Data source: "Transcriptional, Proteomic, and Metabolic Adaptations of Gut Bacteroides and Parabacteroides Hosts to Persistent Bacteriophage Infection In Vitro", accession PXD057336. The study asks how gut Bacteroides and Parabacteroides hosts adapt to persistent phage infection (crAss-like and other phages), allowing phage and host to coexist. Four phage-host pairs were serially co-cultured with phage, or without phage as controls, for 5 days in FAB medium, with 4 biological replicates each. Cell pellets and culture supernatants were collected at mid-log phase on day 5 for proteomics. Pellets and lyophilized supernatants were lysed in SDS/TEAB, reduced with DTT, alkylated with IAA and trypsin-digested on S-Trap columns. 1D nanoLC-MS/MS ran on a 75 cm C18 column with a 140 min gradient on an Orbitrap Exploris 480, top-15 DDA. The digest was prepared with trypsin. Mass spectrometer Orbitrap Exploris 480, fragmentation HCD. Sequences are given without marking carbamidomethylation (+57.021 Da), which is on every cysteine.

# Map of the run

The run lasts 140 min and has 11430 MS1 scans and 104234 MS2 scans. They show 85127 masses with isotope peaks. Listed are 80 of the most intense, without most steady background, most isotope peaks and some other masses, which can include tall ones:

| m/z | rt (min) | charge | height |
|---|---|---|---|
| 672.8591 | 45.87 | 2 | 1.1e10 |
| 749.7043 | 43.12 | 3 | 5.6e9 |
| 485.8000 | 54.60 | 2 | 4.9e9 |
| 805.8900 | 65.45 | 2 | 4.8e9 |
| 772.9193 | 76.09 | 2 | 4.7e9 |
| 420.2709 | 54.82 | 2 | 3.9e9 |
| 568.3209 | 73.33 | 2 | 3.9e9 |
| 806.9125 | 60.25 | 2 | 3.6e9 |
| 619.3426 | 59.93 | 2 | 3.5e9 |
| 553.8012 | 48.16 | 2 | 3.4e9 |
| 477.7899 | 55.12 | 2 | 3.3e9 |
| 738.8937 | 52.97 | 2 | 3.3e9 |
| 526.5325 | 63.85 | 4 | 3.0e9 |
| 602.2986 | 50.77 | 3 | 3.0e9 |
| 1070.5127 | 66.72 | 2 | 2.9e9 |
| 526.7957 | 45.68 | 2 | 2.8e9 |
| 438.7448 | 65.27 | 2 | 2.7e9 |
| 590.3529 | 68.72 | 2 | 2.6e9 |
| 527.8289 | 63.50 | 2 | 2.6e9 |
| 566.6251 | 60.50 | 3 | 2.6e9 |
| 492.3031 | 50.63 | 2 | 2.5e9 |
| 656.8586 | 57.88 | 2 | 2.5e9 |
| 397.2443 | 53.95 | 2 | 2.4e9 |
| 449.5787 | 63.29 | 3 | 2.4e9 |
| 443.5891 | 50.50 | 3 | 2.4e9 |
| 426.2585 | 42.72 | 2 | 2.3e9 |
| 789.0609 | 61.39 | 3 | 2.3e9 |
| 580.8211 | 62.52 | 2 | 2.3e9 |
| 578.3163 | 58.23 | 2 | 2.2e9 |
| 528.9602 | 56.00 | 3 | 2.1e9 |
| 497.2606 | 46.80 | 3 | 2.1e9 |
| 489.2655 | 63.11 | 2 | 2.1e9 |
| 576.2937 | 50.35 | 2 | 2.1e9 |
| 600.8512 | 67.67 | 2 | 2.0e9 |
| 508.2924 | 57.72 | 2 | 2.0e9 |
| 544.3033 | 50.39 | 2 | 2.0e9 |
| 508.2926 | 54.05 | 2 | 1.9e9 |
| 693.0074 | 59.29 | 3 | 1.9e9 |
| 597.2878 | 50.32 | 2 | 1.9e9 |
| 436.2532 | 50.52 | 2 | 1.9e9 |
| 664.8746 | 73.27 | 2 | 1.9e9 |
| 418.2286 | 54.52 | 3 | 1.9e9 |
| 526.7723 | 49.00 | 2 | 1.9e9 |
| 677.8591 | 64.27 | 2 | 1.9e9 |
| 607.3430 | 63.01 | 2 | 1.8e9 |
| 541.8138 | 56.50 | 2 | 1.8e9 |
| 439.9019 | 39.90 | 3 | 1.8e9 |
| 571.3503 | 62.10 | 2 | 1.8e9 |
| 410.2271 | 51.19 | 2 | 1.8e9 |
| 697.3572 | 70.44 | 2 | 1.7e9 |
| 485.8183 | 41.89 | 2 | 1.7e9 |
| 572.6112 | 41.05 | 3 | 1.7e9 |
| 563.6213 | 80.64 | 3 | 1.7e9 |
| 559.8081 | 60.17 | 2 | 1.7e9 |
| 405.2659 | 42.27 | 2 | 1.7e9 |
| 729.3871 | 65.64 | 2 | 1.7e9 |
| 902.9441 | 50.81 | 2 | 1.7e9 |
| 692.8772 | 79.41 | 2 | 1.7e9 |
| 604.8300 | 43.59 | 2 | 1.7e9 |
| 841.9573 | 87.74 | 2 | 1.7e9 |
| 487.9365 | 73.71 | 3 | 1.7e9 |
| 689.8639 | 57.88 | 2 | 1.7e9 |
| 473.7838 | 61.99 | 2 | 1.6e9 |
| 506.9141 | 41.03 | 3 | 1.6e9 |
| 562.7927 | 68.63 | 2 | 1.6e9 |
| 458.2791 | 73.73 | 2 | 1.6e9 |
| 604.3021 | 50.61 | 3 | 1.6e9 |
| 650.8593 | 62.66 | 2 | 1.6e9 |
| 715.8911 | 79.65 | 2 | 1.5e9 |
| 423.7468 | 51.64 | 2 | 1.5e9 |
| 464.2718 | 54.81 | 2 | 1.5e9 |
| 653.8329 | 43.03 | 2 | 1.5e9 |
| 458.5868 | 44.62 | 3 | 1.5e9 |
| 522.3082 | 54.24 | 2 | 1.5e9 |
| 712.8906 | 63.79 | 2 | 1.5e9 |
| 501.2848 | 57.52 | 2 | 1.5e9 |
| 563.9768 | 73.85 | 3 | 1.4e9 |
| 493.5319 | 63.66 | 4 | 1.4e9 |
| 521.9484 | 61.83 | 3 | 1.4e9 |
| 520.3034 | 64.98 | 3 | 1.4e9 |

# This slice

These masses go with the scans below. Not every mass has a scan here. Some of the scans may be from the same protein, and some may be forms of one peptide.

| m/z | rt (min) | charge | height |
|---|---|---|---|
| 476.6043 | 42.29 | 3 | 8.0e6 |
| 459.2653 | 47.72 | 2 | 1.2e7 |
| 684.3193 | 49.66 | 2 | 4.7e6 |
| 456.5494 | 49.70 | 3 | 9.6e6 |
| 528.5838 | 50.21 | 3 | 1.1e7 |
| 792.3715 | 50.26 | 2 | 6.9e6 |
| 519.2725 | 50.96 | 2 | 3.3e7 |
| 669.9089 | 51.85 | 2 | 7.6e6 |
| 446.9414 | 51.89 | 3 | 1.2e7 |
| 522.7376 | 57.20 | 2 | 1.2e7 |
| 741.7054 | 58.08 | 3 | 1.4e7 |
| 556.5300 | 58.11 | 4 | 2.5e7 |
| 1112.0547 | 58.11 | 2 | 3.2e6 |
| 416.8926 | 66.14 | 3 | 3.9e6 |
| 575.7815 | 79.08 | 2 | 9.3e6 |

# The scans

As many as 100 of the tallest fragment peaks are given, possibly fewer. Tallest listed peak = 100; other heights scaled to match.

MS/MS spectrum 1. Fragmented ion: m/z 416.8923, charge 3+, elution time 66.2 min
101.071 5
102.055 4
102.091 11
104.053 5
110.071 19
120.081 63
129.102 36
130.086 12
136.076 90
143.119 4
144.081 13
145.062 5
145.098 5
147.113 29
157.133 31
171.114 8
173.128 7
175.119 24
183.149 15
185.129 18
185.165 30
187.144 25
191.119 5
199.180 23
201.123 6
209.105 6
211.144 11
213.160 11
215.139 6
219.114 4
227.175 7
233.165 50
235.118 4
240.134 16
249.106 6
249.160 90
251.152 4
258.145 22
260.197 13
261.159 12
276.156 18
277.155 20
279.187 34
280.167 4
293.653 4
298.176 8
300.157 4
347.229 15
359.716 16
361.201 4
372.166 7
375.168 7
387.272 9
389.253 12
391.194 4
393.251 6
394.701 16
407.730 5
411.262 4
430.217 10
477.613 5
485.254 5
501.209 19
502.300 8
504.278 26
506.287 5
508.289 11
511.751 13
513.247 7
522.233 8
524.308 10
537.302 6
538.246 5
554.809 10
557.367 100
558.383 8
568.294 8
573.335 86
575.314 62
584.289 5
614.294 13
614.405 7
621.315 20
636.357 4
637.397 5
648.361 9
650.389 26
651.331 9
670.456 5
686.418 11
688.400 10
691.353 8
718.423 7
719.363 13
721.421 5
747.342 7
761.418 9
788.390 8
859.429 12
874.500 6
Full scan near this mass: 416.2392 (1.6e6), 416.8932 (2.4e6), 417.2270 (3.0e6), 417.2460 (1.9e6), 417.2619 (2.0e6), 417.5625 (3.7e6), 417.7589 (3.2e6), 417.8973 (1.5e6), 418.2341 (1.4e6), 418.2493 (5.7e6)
Assigned peaks: 136.076 (imm Y) | 120.081 (imm F) | 129.102 (y1-H2O) | 147.113 (y1) | 199.180 (a2) | 258.145 (y2-H2O) | 110.071 (imm H) | 276.156 (y2) | 394.701 (y6(2+)) | 511.751 (y8(2+)) | 130.086 (y1-NH3) | 859.429 (y7) | 430.217 (y7(2+)) | 651.331 (y5) | 788.390 (y6) | 568.294 (y9(2+)) | 227.175 (b2) | 372.166 (internal YAH) | 513.247 (internal HLFD) | 538.246 (y4) | 102.055 (imm E)
Match: ILYAHLFDEK
Chance of being right: 99%
Not ruled out: n/a
Source protein: Aconitate hydratase A (DWX27_18960, A0AAQ0LLV8, Bacteroides intestinalis)

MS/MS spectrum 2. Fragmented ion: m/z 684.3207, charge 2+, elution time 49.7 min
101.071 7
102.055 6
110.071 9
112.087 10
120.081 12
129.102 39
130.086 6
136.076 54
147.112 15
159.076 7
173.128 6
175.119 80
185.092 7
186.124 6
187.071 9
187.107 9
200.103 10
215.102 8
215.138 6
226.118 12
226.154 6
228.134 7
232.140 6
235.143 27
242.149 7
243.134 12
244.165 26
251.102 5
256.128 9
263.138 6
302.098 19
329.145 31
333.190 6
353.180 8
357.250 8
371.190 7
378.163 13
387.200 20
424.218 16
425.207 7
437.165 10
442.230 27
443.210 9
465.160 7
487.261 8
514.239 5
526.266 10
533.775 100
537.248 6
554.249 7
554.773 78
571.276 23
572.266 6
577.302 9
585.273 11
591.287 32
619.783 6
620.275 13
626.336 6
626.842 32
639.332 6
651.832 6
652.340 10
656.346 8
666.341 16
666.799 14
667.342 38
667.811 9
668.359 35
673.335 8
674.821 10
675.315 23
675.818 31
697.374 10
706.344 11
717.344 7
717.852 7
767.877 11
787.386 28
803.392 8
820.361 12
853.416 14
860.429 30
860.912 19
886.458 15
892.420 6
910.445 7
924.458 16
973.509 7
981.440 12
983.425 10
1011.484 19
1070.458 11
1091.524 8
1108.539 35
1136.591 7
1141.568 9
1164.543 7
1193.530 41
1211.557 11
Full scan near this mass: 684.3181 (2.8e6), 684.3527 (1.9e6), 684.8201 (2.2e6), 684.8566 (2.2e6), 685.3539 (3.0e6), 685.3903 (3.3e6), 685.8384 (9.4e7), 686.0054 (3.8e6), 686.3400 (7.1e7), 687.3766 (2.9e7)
Assigned peaks: 533.775 (y8(2+)) | 175.119 (y1) | 136.076 (imm Y) | 1193.530 (b10) | 591.287 (y9(2+)) | 675.818 (parent-H2O(2+) 13C) | 787.386 (y6-NH3) | 675.315 (parent-H2O(2+)) | 387.200 (y3) | 302.098 (b3) | 886.458 (y7-NH3) | 378.163 (internal DYV) | 120.081 (imm F) | 981.440 (b8) | 112.087 (imm R-NH3) | 437.165 (a4) | 187.071 (b2) | 673.335 (y5-NH3) | 1164.543 (y9-NH3) | 465.160 (b4) | 159.076 (a2) | 102.055 (imm E)
Match: GEDYVNFRPDR
Chance of being right: 95%
Not ruled out: n/a
Source protein: Aconitate hydratase A (DWX27_18960, A0AAQ0LLV8, Bacteroides intestinalis)

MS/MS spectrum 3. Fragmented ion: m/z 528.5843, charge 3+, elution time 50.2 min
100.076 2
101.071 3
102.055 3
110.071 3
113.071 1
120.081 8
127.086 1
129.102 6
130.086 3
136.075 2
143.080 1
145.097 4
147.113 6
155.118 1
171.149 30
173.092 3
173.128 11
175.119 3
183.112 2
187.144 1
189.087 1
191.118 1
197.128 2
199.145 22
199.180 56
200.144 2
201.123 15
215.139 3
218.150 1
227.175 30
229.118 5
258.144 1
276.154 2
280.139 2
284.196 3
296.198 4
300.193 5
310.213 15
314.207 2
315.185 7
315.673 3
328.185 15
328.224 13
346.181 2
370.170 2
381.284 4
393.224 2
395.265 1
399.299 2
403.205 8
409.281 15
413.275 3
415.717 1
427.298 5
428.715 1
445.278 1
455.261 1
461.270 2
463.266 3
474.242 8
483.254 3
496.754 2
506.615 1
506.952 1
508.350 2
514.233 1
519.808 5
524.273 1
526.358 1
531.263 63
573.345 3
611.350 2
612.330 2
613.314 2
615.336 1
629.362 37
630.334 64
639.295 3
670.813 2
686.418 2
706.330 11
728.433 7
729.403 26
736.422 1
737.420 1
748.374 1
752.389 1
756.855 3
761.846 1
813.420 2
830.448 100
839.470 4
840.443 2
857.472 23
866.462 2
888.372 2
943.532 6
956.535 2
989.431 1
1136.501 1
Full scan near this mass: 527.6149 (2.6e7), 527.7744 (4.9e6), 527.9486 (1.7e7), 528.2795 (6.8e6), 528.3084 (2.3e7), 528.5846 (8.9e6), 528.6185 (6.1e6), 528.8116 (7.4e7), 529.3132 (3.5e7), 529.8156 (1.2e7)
Assigned peaks: 706.330 (y12(2+)) | 120.081 (imm F) | 129.102 (y1-H2O) | 147.113 (y1) | 145.097 (a2) | 130.086 (y1-NH3) | 756.855 (y13(2+)) | 102.055 (imm E) | 173.092 (b2) | 639.295 (y5) | 670.813 (y11(2+)) | 276.154 (y2) | 258.144 (y2-H2O) | 752.389 (y6) | 524.273 (y4)
Match: ATAERDGMIDTFEK
Chance of being right: 90%
Not ruled out: n/a
Source protein: Aconitate hydratase A (DWX27_18960, A0AAQ0LLV8, Bacteroides intestinalis)
Probable co-eluting peptide: IITVVGAGGNR, 2+, precursor 528.81. Ions: 175.119 (y1) | 227.175 (b2) | 328.224 (b3) | 346.181 (y3) | 403.205 (y4) | 474.242 (y5) | 526.358 (b5) | 531.263 (y6) | 630.334 (y7) | 729.403 (y8) | 830.448 (y9) | 943.532 (y10)

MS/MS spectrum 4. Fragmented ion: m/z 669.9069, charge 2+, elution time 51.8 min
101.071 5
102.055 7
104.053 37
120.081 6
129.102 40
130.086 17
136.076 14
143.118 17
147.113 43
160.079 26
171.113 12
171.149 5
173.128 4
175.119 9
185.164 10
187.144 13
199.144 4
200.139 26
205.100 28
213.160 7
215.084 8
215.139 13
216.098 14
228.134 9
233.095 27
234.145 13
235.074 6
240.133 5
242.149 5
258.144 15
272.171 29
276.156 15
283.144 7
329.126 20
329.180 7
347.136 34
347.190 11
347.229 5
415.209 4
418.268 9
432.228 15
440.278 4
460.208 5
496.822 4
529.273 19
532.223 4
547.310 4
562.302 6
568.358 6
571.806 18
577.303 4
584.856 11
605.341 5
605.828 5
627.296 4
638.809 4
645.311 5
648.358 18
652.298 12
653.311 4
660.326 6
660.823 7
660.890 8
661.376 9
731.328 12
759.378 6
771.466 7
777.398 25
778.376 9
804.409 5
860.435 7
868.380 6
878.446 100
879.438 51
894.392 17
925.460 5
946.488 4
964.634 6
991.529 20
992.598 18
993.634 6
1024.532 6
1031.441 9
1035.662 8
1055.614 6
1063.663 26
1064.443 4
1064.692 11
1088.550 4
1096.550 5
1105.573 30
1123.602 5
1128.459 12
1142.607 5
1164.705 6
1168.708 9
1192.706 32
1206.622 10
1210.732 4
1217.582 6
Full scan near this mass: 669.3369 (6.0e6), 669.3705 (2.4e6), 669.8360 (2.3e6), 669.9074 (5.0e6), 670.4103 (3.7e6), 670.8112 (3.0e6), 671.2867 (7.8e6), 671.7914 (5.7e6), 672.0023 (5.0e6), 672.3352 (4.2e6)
Assigned peaks: 147.113 (y1) | 129.102 (y1-H2O) | 1192.706 (b11) | 1063.663 (b10) | 130.086 (y1-NH3) | 143.118 (a2) | 258.144 (y2-H2O) | 276.156 (y2) | 171.113 (b2) | 347.190 (y3) | 584.856 (y10(2+)) | 1168.708 (y10) | 1035.662 (a10) | 329.180 (y3-H2O) | 771.466 (y7) | 102.055 (imm E) | 568.358 (b5) | 1055.614 (y9) | 1164.705 (a11) | 101.071 (imm Q) | 496.822 (b9(2+)) | 440.278 (b8(2+))
Match: AVLQRPLTLAEK
Chance of being right: 99%
Not ruled out: n/a
Source protein: Aconitate hydratase A (DWX27_18960, A0AAQ0LLV8, Bacteroides intestinalis)
Probable co-eluting peptide: MTNITETEALSK, 2+, precursor 669.33. Ions: 233.095 (b2) | 234.145 (y2) | 347.136 (b3) | 347.229 (y3) | 418.268 (y4) | 547.310 (y5) | 648.358 (y6) | 777.398 (y7) | 878.446 (y8) | 991.529 (y9) | 1105.573 (y10) | 1206.622 (y11)

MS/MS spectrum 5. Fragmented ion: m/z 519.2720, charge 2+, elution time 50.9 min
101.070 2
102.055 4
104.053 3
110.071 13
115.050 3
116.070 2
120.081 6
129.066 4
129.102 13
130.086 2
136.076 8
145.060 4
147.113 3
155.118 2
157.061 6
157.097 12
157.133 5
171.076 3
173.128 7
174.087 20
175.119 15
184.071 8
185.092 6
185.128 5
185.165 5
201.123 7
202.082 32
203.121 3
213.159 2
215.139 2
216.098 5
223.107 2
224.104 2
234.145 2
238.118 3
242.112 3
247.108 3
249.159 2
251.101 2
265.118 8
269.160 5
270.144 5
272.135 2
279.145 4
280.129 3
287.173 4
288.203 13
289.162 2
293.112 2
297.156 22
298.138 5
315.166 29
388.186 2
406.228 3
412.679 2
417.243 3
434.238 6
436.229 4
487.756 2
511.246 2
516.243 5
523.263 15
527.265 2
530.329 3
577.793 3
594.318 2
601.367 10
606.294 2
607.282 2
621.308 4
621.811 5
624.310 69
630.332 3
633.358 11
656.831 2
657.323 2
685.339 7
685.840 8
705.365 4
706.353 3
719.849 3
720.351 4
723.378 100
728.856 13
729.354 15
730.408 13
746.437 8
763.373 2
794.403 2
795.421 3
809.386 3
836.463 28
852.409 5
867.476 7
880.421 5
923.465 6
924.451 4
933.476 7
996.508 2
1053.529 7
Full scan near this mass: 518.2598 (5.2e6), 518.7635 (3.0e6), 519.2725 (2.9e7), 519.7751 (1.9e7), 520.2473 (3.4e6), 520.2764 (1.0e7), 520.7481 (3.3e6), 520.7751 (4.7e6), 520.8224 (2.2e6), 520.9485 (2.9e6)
Assigned peaks: 723.378 (y6) | 624.310 (y5) | 202.082 (b2) | 315.166 (b3) | 836.463 (y7) | 297.156 (b3-H2O) | 174.087 (a2) | 523.263 (y4) | 175.119 (y1) | 184.071 (b2-H2O) | 173.128 (internal SI-CO) | 201.123 (internal SI) | 120.081 (imm F) | 298.138 (b3-NH3) | 185.165 (internal IV-CO) | 436.229 (y3) | 705.365 (y6-H2O) | 287.173 (a3) | 706.353 (y6-NH3) | 213.159 (internal IV) | 607.282 (y5-NH3) | 606.294 (y5-H2O) | 289.162 (y2) | 272.135 (y2-NH3)
Match: NSIVTSFNR
Chance of being right: 99%
Not ruled out: n/a
Source protein: Aconitate hydratase A (DWX27_18960, A0AAQ0LLV8, Bacteroides intestinalis)

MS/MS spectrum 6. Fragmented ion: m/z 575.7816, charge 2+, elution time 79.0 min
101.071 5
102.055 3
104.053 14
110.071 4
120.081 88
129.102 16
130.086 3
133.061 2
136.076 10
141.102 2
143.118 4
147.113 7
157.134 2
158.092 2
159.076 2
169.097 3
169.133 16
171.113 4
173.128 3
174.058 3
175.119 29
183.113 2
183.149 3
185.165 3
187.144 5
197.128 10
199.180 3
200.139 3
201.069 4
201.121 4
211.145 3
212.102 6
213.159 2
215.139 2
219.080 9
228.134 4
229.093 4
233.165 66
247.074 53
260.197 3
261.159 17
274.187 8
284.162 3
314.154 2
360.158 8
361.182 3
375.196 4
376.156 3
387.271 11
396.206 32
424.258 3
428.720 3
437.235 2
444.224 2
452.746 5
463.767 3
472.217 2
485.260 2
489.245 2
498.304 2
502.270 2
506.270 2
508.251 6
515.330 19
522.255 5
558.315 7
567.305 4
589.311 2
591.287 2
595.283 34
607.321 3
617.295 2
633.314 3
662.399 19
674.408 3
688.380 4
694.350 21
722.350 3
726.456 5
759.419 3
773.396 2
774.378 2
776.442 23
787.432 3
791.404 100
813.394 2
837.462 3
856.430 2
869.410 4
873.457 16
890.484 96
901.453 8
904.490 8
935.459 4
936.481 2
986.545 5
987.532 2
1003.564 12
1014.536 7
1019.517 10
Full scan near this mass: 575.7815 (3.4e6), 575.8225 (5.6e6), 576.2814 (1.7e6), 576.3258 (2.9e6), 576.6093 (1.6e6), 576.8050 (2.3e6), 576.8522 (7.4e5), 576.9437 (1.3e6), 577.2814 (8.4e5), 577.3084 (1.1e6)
Assigned peaks: 791.404 (y7) | 120.081 (imm F) | 247.074 (b2) | 595.283 (y5) | 396.206 (y7(2+)) | 175.119 (y1) | 694.350 (y6) | 169.133 (internal PV-CO) | 104.053 (imm M) | 1019.517 (y9) | 197.128 (internal PV) | 219.080 (a2) | 904.490 (y8) | 360.158 (b3) | 508.251 (y4) | 452.746 (y8(2+)) | 183.149 (internal LP-CO) | 211.145 (internal LP) | 284.162 (internal PVS) | 361.182 (y3) | 774.378 (y7-NH3) | 617.295 (internal PVSFAD) | 773.396 (y7-H2O) | 158.092 (y1-NH3)
Match: MDLPVSFADR
Chance of being right: 99%
Not ruled out: n/a
Source protein: Ribosomal RNA small subunit methyltransferase F (rsmF, A0A6N2R718, Bacteroides intestinalis)
Probable co-eluting peptide: FLNNFQLVR, 2+, precursor 575.82. Ions: 261.159 (b2) | 274.187 (y2) | 387.271 (y3) | 489.245 (b4) | 515.330 (y4) | 662.399 (y5) | 776.442 (y6) | 890.484 (y7) | 1003.564 (y8)

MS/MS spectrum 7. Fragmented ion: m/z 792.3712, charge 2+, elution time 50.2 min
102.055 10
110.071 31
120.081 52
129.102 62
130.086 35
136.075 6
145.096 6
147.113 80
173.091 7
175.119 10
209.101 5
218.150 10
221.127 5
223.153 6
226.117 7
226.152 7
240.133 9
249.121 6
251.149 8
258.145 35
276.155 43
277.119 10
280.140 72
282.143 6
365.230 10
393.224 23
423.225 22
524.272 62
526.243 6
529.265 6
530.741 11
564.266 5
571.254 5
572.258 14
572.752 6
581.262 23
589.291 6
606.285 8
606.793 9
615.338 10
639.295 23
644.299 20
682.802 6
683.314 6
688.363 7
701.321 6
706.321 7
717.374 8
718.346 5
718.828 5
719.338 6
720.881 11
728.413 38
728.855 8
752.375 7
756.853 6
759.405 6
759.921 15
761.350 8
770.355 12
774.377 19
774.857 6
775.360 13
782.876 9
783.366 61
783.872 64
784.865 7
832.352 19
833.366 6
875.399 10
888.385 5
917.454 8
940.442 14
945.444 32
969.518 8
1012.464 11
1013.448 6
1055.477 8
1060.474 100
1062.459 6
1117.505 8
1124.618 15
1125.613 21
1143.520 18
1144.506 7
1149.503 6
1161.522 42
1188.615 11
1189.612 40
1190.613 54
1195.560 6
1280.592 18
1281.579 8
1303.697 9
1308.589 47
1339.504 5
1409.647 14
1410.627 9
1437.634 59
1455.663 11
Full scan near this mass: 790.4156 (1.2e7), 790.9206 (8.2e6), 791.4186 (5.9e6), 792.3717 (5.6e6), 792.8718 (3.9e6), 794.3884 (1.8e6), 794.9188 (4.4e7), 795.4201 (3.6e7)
The same neutral mass as scan 3, at another charge and at about the same time. Shared peaks include scan 3's b2, y1, y2, y4, y5, y6, y12(2+) and y13(2+).
Assigned peaks: 1060.474 (b10) | 147.113 (y1) | 783.872 (parent-H2O(2+) 13C) | 129.102 (y1-H2O) | 524.272 (y4) | 783.366 (parent-H2O(2+)) | 1437.634 (b13) | 120.081 (imm F) | 1308.589 (b12) | 276.155 (y2) | 1161.522 (b11) | 130.086 (y1-NH3) | 258.145 (y2-H2O) | 945.444 (b9) | 581.262 (b11(2+)) | 639.295 (y5) | 423.225 (y3) | 644.299 (b6) | 832.352 (b8) | 1143.520 (b11-H2O) | 1280.592 (a12) | 572.258 (b11-H2O(2+)) | 940.442 (y8) | 530.741 (b10(2+)) | 277.119 (internal FE) | 102.055 (imm E) | 606.285 (y10(2+)) | 917.454 (a9) | 1055.477 (y9) | 173.091 (b2) | 226.117 (b3-H2O) | 1144.506 (b11-NH3) | 752.375 (y6) | 706.321 (y12(2+)) | 529.265 (b5) | 683.314 (b7-H2O) | 572.752 (b11-NH3(2+)) | 145.096 (a2) | 756.853 (y13(2+)) | 249.121 (internal TF) | 701.321 (b7) | 221.127 (internal TF-CO)
Match: ATAERDGMIDTFEK
Chance of being right: 99%
Not ruled out: n/a
Source protein: Aconitate hydratase A (DWX27_18960, A0AAQ0LLV8, Bacteroides intestinalis)

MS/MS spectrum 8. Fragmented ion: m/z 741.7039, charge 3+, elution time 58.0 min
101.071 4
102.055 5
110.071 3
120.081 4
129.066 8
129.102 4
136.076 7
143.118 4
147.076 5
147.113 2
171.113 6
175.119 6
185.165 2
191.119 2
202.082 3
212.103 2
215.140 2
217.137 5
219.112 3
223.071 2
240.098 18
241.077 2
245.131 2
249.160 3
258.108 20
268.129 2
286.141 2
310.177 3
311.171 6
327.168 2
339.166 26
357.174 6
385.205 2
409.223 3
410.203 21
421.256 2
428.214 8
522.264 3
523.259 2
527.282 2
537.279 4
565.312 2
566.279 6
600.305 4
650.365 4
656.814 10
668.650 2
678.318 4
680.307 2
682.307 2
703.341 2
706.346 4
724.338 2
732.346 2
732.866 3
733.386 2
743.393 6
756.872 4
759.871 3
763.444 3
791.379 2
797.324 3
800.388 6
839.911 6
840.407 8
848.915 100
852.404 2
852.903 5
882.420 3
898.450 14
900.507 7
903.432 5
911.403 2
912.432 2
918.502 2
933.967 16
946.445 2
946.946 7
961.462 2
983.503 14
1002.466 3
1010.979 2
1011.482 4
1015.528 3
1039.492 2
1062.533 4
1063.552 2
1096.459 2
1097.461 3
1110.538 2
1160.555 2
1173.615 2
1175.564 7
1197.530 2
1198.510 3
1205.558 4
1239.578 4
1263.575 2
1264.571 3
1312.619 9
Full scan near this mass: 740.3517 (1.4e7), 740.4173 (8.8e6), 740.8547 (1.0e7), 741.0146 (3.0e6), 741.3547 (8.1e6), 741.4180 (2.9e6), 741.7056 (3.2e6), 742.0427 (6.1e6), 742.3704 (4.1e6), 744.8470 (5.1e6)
Assigned peaks: 848.915 (y14(2+)) | 339.166 (b3-H2O) | 410.203 (b4-H2O) | 258.108 (b2) | 240.098 (b2-H2O) | 933.967 (y16(2+)) | 983.503 (y17(2+)) | 898.450 (y15(2+)) | 656.814 (y10(2+)) | 1312.619 (y10) | 840.407 (y14-NH3(2+)) | 428.214 (b4) | 1175.564 (y9) | 136.076 (imm Y) | 900.507 (y7) | 175.119 (y1) | 357.174 (b3) | 800.388 (y13(2+)) | 171.113 (internal VA) | 839.911 (y14-H2O(2+)) | 102.055 (a1) | 756.872 (y12(2+)) | 706.346 (y11(2+)) | 537.279 (y4) | 143.118 (internal VA-CO) | 101.071 (imm Q) | 650.365 (y5) | 409.223 (y3) | 1015.528 (y8) | 522.264 (internal PSTVH) | 110.071 (imm H) | 763.444 (y6) | 268.129 (internal PST-H2O) | 527.282 (b5) | 286.141 (internal PST) | 791.379 (y13-H2O(2+))
Match: EQVAVPSTVHCDHLIQAYR
Chance of being right: 99%
Not ruled out: n/a
Source protein: Aconitate hydratase A (DWX27_18960, A0AAQ0LLV8, Bacteroides intestinalis)

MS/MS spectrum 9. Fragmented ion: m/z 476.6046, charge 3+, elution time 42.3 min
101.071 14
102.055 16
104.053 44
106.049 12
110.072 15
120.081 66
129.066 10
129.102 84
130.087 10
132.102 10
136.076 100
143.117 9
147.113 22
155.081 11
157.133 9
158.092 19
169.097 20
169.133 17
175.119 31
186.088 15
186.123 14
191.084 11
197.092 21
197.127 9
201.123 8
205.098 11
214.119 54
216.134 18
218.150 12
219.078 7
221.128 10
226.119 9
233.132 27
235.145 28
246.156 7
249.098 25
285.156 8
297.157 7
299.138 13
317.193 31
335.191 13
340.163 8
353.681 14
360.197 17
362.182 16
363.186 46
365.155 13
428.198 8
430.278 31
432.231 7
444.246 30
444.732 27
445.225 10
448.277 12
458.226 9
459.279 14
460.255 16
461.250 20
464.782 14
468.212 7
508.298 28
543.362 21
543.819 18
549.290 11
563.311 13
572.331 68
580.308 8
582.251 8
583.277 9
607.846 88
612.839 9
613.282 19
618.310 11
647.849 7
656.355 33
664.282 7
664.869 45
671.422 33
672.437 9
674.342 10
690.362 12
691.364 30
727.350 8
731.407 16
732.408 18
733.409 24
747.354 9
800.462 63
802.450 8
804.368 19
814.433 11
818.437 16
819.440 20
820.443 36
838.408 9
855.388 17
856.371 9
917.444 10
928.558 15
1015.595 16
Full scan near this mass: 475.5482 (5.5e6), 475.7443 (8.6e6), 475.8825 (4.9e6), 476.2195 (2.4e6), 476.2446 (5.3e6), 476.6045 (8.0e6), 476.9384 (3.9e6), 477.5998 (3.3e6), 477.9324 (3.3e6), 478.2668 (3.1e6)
Assigned peaks: 607.846 (y12(2+)) | 572.331 (y11(2+)) | 800.462 (y7) | 214.119 (b2) | 664.869 (y13(2+)) | 656.355 (y13-NH3(2+)) | 671.422 (y6) | 175.119 (y1) | 317.193 (y3) | 430.278 (y4) | 508.298 (y9(2+)) | 197.092 (b2-NH3) | 543.362 (y5) | 158.092 (y1-NH3) | 543.819 (y10(2+)) | 1015.595 (y9) | 102.055 (imm E) | 928.558 (y8) | 101.071 (imm Q) | 464.782 (y8(2+)) | 186.123 (a2) | 285.156 (b3) | 246.156 (y2)
Match: VNAGASKEQLLAAR
Chance of being right: 99%
Not ruled out: n/a
Source protein: Ribosomal RNA small subunit methyltransferase F (rsmF, A0A6N2R718, Bacteroides intestinalis)

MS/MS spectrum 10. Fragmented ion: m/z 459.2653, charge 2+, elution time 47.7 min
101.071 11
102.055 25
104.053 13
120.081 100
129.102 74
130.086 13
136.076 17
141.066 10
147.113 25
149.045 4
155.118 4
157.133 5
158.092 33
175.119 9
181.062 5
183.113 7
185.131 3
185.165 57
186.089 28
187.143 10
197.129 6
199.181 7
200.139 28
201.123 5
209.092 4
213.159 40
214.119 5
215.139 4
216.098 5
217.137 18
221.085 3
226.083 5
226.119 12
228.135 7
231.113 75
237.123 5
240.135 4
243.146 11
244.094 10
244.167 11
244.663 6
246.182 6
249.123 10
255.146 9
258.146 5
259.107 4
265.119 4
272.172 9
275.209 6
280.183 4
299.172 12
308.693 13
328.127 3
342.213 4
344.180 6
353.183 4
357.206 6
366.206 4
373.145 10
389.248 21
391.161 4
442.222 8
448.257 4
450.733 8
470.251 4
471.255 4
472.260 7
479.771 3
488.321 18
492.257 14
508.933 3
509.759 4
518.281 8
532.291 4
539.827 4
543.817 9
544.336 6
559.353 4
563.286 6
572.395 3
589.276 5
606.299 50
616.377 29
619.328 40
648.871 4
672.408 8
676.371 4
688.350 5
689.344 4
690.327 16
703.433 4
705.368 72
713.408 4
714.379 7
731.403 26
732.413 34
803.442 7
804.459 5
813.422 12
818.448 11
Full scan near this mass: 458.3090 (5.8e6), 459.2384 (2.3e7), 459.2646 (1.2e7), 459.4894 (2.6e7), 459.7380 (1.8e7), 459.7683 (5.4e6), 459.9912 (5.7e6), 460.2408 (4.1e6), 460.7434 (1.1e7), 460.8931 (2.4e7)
Assigned peaks: 705.368 (y6) | 185.165 (a2) | 606.299 (y5) | 213.159 (b2) | 158.092 (y1-NH3) | 136.076 (imm Y) | 492.257 (y4) | 818.448 (y7) | 175.119 (y1) | 255.146 (y2-NH3) | 272.172 (y2) | 589.276 (y5-NH3) | 353.183 (y6(2+))
Match: VLVNGYPR
Chance of being right: 95%
Not ruled out: n/a
Source protein: Aconitate hydratase A (DWX27_18960, A0AAQ0LLV8, Bacteroides intestinalis)
Probable co-eluting peptide: EFNEEVKNIDGAVNKK, 4+, precursor 459.24. Ions: 147.113 (y1) | 275.209 (y2) | 389.248 (y3) | 391.161 (b3) | 488.321 (y4) | 559.353 (y5) | 616.377 (y6) | 731.403 (y7)

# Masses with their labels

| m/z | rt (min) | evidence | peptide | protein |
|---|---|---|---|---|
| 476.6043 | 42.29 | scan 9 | VNAGASKEQLLAAR | rsmF |
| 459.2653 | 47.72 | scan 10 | VLVNGYPR | Aconitate hydratase A (A0AAQ0LLV8) |
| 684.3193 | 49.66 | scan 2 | GEDYVNFRPDR | Aconitate hydratase A (A0AAQ0LLV8) |
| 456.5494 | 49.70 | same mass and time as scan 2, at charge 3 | GEDYVNFRPDR | Aconitate hydratase A (A0AAQ0LLV8) |
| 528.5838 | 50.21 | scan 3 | ATAERDGMIDTFEK | Aconitate hydratase A (A0AAQ0LLV8) |
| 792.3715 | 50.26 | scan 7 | ATAERDGMIDTFEK | Aconitate hydratase A (A0AAQ0LLV8) |
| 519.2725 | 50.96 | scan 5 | NSIVTSFNR | Aconitate hydratase A (A0AAQ0LLV8) |
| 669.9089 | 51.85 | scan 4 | AVLQRPLTLAEK | Aconitate hydratase A (A0AAQ0LLV8) |
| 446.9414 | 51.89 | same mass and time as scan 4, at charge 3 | AVLQRPLTLAEK | Aconitate hydratase A (A0AAQ0LLV8) |
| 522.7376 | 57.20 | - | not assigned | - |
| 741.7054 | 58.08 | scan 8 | EQVAVPSTVHCDHLIQAYR | Aconitate hydratase A (A0AAQ0LLV8) |
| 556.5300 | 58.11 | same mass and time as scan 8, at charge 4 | EQVAVPSTVHCDHLIQAYR | Aconitate hydratase A (A0AAQ0LLV8) |
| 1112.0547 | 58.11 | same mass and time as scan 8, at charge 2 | EQVAVPSTVHCDHLIQAYR | Aconitate hydratase A (A0AAQ0LLV8) |
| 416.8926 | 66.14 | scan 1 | ILYAHLFDEK | Aconitate hydratase A (A0AAQ0LLV8) |
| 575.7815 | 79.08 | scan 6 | MDLPVSFADR | rsmF |

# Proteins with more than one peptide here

- Scans 1, 2, 3, 4, 5, 7, 8 and 10: 7 peptides of Aconitate hydratase A (DWX27_18960, A0AAQ0LLV8, Bacteroides intestinalis). These scans cover residues 24-45, 53-63, 84-102, 342-349, 399-412 and 440-448 of its 747 residues.
- Scans 6 and 9: 2 peptides of Ribosomal RNA small subunit methyltransferase F (rsmF, A0A6N2R718, Bacteroides intestinalis). These scans cover residues 1-10 and 324-337 of its 481 residues.